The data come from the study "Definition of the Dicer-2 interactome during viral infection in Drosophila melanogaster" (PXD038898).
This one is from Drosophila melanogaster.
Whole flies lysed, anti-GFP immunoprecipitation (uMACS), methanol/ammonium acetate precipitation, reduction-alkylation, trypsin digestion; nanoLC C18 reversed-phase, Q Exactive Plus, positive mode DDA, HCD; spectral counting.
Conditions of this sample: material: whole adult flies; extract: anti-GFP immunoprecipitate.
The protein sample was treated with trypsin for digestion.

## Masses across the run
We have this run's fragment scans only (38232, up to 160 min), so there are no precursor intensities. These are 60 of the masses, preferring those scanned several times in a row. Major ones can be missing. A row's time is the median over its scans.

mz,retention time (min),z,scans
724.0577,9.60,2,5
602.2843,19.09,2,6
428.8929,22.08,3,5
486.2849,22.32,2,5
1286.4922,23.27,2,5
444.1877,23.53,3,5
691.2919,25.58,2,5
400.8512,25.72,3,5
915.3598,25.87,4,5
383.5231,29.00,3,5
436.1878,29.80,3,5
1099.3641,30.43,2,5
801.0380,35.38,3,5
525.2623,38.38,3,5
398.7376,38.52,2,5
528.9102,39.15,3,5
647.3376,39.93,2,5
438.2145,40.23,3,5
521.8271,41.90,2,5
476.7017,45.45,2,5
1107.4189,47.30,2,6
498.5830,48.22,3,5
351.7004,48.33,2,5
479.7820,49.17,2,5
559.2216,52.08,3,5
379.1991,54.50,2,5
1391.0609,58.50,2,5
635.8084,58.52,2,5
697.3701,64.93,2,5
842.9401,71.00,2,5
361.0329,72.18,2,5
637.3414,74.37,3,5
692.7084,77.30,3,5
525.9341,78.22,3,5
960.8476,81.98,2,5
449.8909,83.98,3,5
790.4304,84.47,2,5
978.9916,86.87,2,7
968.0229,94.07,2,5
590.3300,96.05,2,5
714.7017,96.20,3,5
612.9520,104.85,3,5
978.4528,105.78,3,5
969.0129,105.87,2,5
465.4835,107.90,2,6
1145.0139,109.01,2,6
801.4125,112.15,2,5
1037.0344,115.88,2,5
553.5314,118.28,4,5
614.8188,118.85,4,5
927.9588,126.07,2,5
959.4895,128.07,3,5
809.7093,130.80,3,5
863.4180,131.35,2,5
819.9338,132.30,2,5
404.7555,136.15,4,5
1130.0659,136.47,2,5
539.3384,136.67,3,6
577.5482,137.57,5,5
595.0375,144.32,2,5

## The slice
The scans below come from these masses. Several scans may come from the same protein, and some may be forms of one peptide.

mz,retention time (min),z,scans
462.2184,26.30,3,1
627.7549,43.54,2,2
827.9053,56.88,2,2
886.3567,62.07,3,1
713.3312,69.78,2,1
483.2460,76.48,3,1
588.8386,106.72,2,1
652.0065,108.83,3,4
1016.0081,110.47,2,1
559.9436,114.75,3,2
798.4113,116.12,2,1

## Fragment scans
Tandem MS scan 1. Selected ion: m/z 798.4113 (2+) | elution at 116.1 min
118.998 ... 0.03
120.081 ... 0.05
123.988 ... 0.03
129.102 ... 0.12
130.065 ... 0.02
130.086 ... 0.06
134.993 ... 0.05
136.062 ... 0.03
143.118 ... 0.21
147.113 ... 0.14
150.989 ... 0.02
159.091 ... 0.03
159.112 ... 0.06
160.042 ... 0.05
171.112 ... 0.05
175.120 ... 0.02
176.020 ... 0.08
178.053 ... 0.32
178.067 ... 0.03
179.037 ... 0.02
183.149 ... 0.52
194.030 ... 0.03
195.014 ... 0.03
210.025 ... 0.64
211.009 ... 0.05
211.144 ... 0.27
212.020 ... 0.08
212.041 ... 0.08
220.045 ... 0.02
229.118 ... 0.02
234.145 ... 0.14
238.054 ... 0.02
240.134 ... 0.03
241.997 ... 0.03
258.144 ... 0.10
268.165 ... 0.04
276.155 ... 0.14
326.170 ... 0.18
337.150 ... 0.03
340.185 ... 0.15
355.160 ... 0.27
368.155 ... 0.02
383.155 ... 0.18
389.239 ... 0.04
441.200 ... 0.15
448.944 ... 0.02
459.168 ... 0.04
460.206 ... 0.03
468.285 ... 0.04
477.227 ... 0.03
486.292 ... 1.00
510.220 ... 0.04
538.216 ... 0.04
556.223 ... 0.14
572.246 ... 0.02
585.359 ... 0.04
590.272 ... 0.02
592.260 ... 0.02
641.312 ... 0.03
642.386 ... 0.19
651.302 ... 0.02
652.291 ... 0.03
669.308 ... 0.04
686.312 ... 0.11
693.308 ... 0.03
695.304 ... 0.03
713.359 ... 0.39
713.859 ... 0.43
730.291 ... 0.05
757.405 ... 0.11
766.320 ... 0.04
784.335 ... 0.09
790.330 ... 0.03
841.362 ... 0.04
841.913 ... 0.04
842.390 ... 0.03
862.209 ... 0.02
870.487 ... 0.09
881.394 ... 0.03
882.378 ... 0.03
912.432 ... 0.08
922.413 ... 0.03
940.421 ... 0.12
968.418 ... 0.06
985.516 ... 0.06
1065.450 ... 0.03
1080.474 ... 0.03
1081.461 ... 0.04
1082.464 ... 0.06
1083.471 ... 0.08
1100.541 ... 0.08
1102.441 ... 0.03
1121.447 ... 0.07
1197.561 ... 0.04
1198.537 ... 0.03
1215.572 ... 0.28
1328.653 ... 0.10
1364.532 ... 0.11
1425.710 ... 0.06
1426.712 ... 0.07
Fragment assignments: y1 (147.113), y2 (276.155), y3 (389.239), y4 (486.292), y5 (585.359), y6 (642.386), y7 (757.405), y8 (870.487), y9 (985.516), y10 (1100.541), y11 (1215.572), y12 (1328.653), y13 (1425.710), y13²⁺ (713.359), b2 (171.112), b3 (268.165), y1-H2O (129.102), y1-NH3 (130.086), y2-H2O (258.144), y4-H2O (468.285), y11-H2O (1197.561), y11-NH3 (1198.537), a2 (143.118), internal PLD (326.170), internal PLE (340.185), internal PLDD (441.200), internal LDDD (459.168), internal PLDDD (556.223), internal PLDDDL (669.308), y13²⁺ iso1 (713.859), y13 iso1 (1426.712)
Proposed peptide: GIPLDDDLDGVPLEK (confidence 0.99)
From: LD23810p (CG9346, Q7K0X5)

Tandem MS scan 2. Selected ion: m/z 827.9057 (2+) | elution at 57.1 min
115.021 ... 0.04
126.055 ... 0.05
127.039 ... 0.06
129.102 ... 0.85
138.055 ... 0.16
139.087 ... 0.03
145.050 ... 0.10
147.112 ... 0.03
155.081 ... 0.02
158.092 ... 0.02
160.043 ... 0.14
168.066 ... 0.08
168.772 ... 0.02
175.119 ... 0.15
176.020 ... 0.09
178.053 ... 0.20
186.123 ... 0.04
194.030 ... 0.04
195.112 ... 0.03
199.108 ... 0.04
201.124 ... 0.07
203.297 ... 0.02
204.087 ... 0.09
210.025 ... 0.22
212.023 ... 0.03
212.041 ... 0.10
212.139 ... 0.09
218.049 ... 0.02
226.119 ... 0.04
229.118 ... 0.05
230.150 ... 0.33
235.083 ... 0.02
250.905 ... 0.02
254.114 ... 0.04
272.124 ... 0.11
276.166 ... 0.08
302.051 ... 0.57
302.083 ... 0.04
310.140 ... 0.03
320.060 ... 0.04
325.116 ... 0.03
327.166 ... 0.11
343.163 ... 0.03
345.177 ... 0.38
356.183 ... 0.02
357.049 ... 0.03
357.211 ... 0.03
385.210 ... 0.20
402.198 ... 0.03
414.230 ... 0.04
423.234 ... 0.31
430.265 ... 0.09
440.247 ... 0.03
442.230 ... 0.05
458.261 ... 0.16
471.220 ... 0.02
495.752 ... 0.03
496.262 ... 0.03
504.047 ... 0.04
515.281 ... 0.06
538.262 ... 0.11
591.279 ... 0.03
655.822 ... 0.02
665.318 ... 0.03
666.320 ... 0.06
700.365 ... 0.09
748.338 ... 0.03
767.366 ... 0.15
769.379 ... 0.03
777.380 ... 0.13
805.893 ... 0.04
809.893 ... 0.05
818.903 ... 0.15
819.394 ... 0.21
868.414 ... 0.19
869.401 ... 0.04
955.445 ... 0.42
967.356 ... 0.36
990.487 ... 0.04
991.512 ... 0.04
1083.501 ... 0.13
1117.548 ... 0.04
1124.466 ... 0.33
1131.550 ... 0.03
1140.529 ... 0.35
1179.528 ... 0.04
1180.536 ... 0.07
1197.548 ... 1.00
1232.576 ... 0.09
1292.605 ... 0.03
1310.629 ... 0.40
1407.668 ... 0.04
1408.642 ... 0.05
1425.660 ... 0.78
Fragment assignments: y1 (175.119), y2 (276.166), y3 (423.234), y4 (538.262), y5 (666.320), y6 (767.366), y7 (868.414), y8 (955.445), y9 (1083.501), y10 (1140.529), y11 (1197.548), y12 (1310.629), y12²⁺ (655.822), y13 (1425.660), y14²⁺ (777.380), b2 (230.150), b3 (345.177), b4 (458.261), b5 (515.281), b7 (700.365), b11 (1117.548), b12 (1232.576), y1-NH3 (158.092), y11-H2O (1179.528), y13-NH3 (1408.642), b2-H2O (212.139), b3-H2O (327.166), b4-H2O (440.247), b8-H2O (769.379), a4 (430.265), parent-H2O²⁺ (818.903), parent-NH3²⁺ (819.394), internal DL-CO (201.124), internal DL (229.118), internal DLGG (343.163), internal KDL (357.211)
Proposed peptide: TKDLGGQSTTQDFTR (confidence 0.99)
From: Isocitric dehydrogenase subunit beta (Idh3b, Q9VD58)

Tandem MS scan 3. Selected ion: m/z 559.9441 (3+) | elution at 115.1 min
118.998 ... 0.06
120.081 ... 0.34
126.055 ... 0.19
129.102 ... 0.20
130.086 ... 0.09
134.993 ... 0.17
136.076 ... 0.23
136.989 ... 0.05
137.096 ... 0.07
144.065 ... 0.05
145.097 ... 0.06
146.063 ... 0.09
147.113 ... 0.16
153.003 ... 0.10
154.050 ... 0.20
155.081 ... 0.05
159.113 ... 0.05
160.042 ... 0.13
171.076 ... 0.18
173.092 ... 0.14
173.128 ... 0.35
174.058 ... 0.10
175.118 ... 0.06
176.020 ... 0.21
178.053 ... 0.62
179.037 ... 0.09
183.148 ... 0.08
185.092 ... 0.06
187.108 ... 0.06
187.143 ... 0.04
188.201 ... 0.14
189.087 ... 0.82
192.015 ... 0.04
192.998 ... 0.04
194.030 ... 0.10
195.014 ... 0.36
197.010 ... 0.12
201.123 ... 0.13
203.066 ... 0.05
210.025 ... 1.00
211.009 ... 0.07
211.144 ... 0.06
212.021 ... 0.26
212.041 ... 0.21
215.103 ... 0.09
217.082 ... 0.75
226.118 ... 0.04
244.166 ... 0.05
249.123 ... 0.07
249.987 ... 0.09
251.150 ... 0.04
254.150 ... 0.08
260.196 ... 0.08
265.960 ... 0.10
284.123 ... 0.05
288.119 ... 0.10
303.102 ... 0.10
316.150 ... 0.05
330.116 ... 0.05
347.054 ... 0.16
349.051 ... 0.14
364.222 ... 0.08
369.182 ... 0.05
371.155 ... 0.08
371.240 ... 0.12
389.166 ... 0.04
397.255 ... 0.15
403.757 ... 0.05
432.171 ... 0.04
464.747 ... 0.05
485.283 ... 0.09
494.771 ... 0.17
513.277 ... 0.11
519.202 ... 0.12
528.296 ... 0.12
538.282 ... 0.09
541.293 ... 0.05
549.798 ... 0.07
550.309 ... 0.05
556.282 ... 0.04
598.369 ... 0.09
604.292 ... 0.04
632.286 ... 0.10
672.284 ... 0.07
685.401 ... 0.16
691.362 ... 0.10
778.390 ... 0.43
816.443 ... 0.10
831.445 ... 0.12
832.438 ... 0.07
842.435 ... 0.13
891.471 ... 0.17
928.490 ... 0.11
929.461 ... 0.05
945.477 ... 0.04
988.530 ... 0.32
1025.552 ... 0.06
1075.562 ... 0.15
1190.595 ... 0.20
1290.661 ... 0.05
Fragment assignments: y1 (147.113), y2 (260.196), y3 (397.255), y4 (528.296), y5 (691.362), y6 (778.390), y7 (891.471), y8 (988.530), y8²⁺ (494.771), y9 (1075.562), y9²⁺ (538.282), y10 (1190.595), b2 (217.082), b3 (288.119), b4 (389.166), y1-H2O (129.102), y1-NH3 (130.086), b4-H2O (371.155), b7-H2O (672.284), a2 (189.087), internal TVD (316.150), internal YMH (432.171), internal SYMH (519.202), Y immonium (136.076)
Proposed peptide: SEATVDSPLSYMHIK (confidence 0.99)
From: LD23810p (CG9346, Q7K0X5)

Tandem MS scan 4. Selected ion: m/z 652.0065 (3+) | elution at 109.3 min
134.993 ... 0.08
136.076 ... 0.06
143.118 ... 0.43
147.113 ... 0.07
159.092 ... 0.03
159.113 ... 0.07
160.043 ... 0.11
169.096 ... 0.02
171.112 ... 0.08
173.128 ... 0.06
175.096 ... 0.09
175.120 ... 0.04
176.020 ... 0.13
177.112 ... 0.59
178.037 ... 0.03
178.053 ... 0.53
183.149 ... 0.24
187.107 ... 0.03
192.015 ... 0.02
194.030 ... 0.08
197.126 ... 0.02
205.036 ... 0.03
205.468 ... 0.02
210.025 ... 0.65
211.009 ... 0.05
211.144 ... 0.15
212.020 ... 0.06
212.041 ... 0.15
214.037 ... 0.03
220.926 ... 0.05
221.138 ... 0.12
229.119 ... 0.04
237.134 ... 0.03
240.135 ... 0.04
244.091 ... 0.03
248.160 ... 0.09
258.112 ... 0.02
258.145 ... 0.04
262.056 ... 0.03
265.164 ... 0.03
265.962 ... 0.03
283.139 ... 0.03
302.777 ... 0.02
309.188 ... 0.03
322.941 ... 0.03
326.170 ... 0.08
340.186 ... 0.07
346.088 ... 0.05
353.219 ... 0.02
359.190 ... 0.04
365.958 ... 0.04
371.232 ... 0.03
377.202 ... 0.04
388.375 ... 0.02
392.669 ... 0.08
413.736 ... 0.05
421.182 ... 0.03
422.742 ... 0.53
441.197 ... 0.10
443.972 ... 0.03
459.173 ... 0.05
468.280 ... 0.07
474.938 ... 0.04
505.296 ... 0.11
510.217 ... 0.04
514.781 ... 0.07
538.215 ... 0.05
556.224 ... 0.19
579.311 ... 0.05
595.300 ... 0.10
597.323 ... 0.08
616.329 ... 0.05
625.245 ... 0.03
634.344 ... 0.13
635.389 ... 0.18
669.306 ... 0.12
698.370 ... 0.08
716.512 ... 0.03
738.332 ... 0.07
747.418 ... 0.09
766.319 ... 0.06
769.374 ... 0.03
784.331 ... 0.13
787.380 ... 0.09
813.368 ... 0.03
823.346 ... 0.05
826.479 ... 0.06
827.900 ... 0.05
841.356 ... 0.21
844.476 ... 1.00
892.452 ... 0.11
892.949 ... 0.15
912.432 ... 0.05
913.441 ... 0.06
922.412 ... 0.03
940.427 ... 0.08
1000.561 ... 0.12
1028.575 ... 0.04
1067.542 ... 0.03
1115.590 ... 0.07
Relative to scan 1, this peptide measures about 358.19 Da heavier. Shared peaks include that scan's b2 and y1. Moved by the same mass: that scan's y2 to 634.344 (y5 here), y3 to 747.418 (y6 here), y4 to 844.476 (y7 here), y6 to 1000.561 (y9 here), y7 to 1115.590 (y10 here).
Fragment assignments: y1 (147.113), y2 (248.160), y3 (377.202), y4 (505.296), y5 (634.344), y6 (747.418), y7 (844.476), y7²⁺ (422.742), y9 (1000.561), y10 (1115.590), y14²⁺ (787.380), y16²⁺ (892.452), y16³⁺ (595.300), b2 (171.112), y3-H2O (359.190), y5-H2O (616.329), y7-H2O²⁺ (413.736), a2 (143.118), internal PLD (326.170), internal PLE (340.186), internal DDD (346.088), internal PLDD (441.197), internal LDDD (459.173), internal PLEK (468.280), internal PLDDD (556.224), internal PLEKE (597.323), internal PLDDDL (669.306), internal PLEKET (698.370), y16²⁺ iso1 (892.949)
Proposed peptide: GIPLDDDLDGVPLEKETK (confidence 0.99)
From: LD23810p (CG9346, Q7K0X5)

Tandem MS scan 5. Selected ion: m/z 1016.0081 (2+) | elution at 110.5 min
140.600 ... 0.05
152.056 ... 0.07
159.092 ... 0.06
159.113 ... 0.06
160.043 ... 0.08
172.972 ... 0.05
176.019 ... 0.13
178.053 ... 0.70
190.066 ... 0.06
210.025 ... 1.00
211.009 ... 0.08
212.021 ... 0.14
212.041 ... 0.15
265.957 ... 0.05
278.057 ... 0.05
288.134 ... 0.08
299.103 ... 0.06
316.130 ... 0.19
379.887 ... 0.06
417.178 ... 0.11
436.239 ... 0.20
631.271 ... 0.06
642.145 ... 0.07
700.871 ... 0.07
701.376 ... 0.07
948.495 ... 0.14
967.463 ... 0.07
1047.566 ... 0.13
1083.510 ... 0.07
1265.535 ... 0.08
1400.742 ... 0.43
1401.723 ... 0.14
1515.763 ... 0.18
Fragment assignments: y4 (436.239), y9 (948.495), y10 (1047.566), y13 (1400.742), y13²⁺ (700.871), y14 (1515.763), b2 (316.130), b3 (417.178), b5 (631.271), b9 (1083.510), a2 (288.134), W immonium (159.092), y13²⁺ iso1 (701.376)
Proposed peptide: WETVDPQQVEAQAITTSK (confidence 0.90)
From: LD23810p (CG9346, Q7K0X5)

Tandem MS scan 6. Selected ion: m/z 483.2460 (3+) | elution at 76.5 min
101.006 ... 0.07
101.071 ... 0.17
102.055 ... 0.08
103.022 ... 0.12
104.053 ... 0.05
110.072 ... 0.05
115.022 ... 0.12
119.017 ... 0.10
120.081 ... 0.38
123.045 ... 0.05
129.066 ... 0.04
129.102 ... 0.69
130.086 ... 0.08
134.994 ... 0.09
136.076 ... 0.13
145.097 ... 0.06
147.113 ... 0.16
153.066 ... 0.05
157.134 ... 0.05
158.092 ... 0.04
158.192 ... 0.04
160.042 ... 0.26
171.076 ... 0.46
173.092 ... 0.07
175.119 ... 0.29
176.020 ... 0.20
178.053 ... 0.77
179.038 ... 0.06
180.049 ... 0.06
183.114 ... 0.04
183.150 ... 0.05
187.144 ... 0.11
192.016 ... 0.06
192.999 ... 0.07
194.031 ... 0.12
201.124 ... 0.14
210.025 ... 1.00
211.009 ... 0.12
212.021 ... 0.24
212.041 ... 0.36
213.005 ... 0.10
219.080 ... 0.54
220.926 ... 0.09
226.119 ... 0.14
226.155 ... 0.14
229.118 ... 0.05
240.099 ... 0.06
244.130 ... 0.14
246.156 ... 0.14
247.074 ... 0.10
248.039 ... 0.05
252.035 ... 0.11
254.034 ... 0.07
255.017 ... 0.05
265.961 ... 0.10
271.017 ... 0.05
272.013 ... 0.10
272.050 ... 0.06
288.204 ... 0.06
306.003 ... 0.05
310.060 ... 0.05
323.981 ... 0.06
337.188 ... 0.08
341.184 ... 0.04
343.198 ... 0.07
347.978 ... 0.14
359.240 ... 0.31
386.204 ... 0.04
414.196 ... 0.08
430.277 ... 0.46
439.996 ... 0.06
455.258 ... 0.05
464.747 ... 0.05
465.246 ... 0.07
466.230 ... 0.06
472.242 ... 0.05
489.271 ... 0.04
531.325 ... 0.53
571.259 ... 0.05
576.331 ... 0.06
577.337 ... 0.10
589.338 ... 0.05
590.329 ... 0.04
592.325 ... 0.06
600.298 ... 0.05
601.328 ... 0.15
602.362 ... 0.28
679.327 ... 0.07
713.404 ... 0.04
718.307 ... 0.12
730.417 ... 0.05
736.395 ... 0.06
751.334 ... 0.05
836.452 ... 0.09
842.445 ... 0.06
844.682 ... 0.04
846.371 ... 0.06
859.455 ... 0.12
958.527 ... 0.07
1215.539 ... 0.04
Fragment assignments: y1 (175.119), y2 (246.156), y3 (359.240), y4 (430.277), y5 (531.325), y6 (602.362), y7 (730.417), y8 (859.455), y9 (958.527), y11²⁺ (601.328), b2 (247.074), b6 (718.307), b7 (846.371), y1-NH3 (158.092), y11-H2O²⁺ (592.325), b5-H2O (571.259), a2 (219.080), internal ATA-H2O (226.119), internal ATA (244.130), internal DKV (343.198), internal DKVE (472.242), Q immonium (101.071), E immonium (102.055), M immonium (104.053)
Proposed peptide: DMDKVEQATALAR (confidence 0.99)
From: LP07727p (Dmel\CG2063, Q7K0K1)

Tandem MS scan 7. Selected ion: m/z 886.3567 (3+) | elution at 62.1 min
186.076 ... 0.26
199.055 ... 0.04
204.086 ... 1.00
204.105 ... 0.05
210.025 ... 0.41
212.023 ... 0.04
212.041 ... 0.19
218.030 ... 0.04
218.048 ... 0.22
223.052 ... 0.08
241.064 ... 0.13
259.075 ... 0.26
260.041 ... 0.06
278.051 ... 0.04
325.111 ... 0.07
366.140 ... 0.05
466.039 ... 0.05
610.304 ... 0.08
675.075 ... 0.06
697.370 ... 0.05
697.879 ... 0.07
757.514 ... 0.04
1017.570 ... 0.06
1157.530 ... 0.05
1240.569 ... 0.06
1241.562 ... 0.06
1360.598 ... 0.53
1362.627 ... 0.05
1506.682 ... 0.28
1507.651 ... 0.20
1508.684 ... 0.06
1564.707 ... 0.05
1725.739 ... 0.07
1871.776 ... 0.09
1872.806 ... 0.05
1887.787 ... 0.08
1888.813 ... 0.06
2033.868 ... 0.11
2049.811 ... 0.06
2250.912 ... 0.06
Fragment assignments: nothing assigned
Proposed peptide: unknown

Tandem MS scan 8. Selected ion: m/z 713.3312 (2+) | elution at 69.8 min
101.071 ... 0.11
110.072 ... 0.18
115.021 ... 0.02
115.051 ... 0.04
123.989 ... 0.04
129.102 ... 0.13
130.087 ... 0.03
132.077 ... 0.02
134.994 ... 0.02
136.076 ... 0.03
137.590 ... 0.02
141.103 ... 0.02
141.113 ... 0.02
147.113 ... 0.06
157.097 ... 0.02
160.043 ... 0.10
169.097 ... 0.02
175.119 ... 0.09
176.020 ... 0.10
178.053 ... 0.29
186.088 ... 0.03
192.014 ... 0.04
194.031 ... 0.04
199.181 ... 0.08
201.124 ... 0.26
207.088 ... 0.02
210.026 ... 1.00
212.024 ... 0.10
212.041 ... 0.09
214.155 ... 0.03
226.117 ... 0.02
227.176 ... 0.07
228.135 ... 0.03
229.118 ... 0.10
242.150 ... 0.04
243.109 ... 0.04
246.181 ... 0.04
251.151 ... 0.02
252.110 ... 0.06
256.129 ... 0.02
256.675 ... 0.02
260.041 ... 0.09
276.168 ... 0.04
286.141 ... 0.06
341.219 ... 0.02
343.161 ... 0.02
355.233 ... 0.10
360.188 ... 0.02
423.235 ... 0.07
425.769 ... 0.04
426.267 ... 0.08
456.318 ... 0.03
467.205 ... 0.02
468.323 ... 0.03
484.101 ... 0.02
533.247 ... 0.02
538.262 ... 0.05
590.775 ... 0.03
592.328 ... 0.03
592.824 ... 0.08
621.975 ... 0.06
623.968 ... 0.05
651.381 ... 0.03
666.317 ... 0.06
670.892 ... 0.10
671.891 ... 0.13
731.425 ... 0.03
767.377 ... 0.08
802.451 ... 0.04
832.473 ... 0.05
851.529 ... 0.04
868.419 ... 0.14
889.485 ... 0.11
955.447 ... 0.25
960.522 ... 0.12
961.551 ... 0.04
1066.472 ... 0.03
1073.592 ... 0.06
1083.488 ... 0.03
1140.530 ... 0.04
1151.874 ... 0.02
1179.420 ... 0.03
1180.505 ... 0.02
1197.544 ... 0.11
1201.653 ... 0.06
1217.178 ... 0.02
Relative to scan 2, this peptide measures about 229.15 Da lighter. Shared peaks include that scan's y3, y4, y5, y6, y7, y8, y10 and y11. Moved by the same mass: scan 2's b4 to 229.118 (b2 here).
Fragment assignments: y1 (175.119), y2 (276.168), y3 (423.235), y4 (538.262), y5 (666.317), y6 (767.377), y7 (868.419), y8 (955.447), y10 (1140.530), y11 (1197.544), b2 (229.118), b3 (286.141), b4 (343.161), y9-NH3 (1066.472), y9-H2O²⁺ (533.247), a2 (201.124), internal LGG (228.135), internal GGQ (243.109), Q immonium (101.071)
Proposed peptide: DLGGQSTTQDFTR (confidence 0.99)
From: Isocitric dehydrogenase subunit beta (Idh3b, Q9VD58)

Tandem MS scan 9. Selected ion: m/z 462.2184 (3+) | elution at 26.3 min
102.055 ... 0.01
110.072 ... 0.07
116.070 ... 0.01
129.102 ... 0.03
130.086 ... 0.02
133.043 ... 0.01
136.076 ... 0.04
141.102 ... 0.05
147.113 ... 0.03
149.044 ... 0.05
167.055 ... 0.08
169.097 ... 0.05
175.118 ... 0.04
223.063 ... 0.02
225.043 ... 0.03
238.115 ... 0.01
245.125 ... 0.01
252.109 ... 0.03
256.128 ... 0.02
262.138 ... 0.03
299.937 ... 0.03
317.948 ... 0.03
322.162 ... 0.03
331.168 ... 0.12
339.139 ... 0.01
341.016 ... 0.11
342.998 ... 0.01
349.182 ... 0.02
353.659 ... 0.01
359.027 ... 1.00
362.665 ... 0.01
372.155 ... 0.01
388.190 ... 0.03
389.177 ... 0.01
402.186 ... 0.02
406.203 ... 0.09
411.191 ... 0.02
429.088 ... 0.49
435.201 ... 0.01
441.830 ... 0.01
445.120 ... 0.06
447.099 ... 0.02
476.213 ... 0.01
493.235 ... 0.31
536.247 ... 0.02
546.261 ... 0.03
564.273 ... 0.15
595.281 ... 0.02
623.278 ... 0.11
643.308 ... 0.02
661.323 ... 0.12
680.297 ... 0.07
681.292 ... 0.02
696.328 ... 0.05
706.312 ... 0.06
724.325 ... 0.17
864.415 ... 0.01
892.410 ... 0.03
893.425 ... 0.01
Fragment assignments: y1 (175.118), y3 (349.182), y4 (406.203), y5 (493.235), y6 (564.273), y7 (661.323), b3 (331.168), b5 (623.278), b6 (724.325), b6²⁺ (362.665), b7²⁺ (411.191), b8 (892.410), y2-NH3 (245.125), y4-H2O (388.190), y4-NH3 (389.177), y5-NH3 (476.213), y5-H2O²⁺ (238.115), y6-H2O (546.261), y7-H2O (643.308), y7-H2O²⁺ (322.162), b6-H2O (706.312), b6-H2O²⁺ (353.659), b7-H2O²⁺ (402.186), a5 (595.281), a6 (696.328), a8 (864.415), internal PAS (256.128), internal SRYE (536.247), E immonium (102.055), Y immonium (136.076)
Proposed peptide: SSRYETPASGSSR (confidence 0.99)
From: LD23810p (CG9346, Q7K0X5)

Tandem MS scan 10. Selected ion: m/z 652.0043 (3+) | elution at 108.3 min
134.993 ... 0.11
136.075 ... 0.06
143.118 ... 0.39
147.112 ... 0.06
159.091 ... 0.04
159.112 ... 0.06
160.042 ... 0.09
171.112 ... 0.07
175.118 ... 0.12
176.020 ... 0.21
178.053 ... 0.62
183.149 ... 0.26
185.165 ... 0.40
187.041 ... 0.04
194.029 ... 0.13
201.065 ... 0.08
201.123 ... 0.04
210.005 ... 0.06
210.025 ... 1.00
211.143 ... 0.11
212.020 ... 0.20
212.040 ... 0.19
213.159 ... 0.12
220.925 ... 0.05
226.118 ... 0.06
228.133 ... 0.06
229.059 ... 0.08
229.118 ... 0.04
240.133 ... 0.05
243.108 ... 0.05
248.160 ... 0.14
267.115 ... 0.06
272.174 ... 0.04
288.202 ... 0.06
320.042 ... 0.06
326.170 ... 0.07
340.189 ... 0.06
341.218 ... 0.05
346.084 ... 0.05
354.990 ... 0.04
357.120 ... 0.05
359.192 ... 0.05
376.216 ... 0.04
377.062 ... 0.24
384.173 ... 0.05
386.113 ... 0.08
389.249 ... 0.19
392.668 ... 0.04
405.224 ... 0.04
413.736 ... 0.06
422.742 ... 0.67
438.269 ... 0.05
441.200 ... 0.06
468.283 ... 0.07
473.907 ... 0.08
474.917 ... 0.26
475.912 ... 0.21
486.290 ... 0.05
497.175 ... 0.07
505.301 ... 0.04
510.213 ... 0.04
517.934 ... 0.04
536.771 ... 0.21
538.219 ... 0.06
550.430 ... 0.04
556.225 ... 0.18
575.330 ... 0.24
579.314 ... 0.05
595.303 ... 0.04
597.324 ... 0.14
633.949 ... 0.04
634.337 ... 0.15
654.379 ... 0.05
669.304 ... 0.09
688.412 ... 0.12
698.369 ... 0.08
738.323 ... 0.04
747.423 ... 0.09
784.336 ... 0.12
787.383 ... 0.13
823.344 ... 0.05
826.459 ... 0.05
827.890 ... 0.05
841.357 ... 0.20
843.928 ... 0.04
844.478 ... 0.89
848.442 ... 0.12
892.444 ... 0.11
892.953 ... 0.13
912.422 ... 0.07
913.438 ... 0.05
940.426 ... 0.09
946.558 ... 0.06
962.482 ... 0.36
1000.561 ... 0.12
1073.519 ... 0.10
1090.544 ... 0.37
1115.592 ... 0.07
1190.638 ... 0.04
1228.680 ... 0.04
The same precursor as scan 4. Shared peaks include scan 4's y6, y7, y7²⁺, y9, y10, y14²⁺, y16²⁺ and y16³⁺.
Fragment assignments: y1 (147.112), y2 (248.160), y4 (505.301), y5 (634.337), y6 (747.423), y7 (844.478), y7²⁺ (422.742), y9 (1000.561), y10 (1115.592), y11 (1228.680), y14²⁺ (787.383), y15²⁺ (843.928), y16²⁺ (892.444), y16³⁺ (595.303), b2 (171.112), y3-H2O (359.192), y7-H2O (826.459), y7-H2O²⁺ (413.736), a2 (143.118), internal PLD (326.170), internal PLDD (441.200), internal PLEK (468.283), internal PLDDD (556.225), internal PLEKE (597.324), internal PLDDDL (669.304), internal PLEKET (698.369), y16²⁺ iso1 (892.953)
Proposed peptide: GIPLDDDLDGVPLEKETK (confidence 0.99)
From: LD23810p (CG9346, Q7K0X5)

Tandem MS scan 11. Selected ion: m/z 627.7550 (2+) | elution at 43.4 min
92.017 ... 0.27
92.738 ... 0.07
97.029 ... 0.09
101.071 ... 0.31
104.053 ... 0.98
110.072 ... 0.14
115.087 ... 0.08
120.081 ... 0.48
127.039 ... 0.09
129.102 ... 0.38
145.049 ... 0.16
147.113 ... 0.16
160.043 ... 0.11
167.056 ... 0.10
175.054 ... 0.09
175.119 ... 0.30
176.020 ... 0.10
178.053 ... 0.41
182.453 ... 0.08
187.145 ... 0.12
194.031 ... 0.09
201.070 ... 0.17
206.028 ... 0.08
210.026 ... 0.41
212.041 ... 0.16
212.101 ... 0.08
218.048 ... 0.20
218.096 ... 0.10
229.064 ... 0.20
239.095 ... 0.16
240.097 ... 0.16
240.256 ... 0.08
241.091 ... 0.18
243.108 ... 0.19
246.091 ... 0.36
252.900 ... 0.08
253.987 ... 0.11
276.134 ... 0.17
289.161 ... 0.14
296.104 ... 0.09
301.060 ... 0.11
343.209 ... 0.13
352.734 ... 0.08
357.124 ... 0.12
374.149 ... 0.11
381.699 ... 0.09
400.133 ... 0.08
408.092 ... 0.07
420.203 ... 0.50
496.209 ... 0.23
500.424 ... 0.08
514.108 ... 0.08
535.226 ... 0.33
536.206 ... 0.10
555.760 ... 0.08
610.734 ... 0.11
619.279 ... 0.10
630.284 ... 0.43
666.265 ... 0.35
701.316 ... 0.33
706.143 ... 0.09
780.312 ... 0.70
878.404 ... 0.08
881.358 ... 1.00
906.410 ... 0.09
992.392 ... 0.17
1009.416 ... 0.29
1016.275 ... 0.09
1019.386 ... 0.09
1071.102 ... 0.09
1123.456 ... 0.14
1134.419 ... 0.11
Fragment assignments: y1 (175.119), y2 (289.161), y3 (420.203), y4 (535.226), y5 (666.265), y6 (780.312), y7 (881.358), y8 (1009.416), y9 (1123.456), b2 (246.091), b3 (374.149), y8-NH3 (992.392), y8-H2O²⁺ (496.209), b2-NH3 (229.064), b3-NH3 (357.124), a2 (218.096), internal NQ (243.108), Q immonium (101.071), M immonium (104.053)
Proposed peptide: MNQTNMDMNR (confidence 0.99)
From: LP07727p (Dmel\CG2063, Q7K0K1)

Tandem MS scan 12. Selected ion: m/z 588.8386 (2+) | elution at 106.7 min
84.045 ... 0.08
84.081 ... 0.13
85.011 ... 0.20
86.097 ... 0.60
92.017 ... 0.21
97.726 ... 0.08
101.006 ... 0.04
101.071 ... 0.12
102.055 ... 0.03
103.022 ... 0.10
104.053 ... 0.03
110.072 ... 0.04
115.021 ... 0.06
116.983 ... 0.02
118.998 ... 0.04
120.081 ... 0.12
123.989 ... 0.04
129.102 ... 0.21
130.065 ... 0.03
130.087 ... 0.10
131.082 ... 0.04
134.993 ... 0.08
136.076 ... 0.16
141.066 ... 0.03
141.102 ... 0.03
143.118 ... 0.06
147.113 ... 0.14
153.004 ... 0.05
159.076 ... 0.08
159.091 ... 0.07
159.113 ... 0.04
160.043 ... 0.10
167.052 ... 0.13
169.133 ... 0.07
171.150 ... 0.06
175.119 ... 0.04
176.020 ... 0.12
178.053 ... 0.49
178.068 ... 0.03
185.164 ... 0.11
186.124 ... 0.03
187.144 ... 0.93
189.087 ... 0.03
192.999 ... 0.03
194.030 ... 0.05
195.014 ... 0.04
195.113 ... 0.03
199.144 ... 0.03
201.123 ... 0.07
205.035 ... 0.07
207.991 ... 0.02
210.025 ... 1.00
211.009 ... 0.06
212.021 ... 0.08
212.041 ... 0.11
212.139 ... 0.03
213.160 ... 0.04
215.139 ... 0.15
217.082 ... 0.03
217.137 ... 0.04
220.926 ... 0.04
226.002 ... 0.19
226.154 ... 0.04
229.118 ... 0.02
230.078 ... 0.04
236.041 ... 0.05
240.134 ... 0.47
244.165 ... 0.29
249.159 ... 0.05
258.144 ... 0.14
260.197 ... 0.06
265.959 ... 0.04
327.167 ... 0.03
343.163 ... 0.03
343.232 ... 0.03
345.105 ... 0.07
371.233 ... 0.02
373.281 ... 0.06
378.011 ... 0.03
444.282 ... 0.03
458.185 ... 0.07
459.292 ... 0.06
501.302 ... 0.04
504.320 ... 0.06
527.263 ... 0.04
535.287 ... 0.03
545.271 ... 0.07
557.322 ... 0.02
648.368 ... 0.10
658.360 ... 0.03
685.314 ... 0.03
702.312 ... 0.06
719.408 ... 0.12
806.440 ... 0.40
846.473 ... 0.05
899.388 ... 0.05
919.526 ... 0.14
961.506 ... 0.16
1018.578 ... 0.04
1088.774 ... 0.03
Fragment assignments: y1 (147.113), y2 (244.165), y4 (444.282), y5 (501.302), y6 (648.368), y7 (719.408), y8 (806.440), y9 (919.526), b2 (159.076), b3 (258.144), b4 (371.233), y1-H2O (129.102), y1-NH3 (130.087), y2-H2O (226.154), b2-H2O (141.066), b3-H2O (240.134), b7-H2O (658.360), a2 (131.082), a4 (343.232), K-NH3 immonium (84.081), L/I immonium (86.097), F immonium (120.081)
Proposed peptide: GTVISAFGSLPK (confidence 0.90)
From: LP07727p (Dmel\CG2063, Q7K0K1)

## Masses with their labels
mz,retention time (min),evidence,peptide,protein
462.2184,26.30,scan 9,SSRYETPASGSSR,LD23810p (Q7K0X5)
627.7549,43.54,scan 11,MNQTNMDMNR,LP07727p (Q7K0K1)
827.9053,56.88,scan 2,TKDLGGQSTTQDFTR,Idh3b
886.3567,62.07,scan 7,not assigned,-
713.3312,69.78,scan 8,DLGGQSTTQDFTR,Idh3b
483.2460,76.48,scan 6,DMDKVEQATALAR,LP07727p (Q7K0K1)
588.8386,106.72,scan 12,GTVISAFGSLPK,LP07727p (Q7K0K1)
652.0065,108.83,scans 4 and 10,GIPLDDDLDGVPLEKETK,LD23810p (Q7K0X5)
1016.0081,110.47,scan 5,WETVDPQQVEAQAITTSK,LD23810p (Q7K0X5)
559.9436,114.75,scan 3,SEATVDSPLSYMHIK,LD23810p (Q7K0X5)
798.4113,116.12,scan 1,GIPLDDDLDGVPLEK,LD23810p (Q7K0X5)

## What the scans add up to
- Scans 1, 3, 4, 5, 9 and 10: 5 peptides of LD23810p (CG9346, Q7K0X5). These scans cover residues 705-722, 735-752, 832-846 and 914-926 of its 958 residues.
- Scans 2 and 8: 2 peptides of Isocitric dehydrogenase subunit beta (Idh3b, Q9VD58). These scans cover residues 349-363 of its 370 residues.
- Scans 6, 11 and 12: 3 peptides of LP07727p (Dmel\CG2063, Q7K0K1). These scans cover residues 184-193, 259-271 and 310-321 of its 325 residues.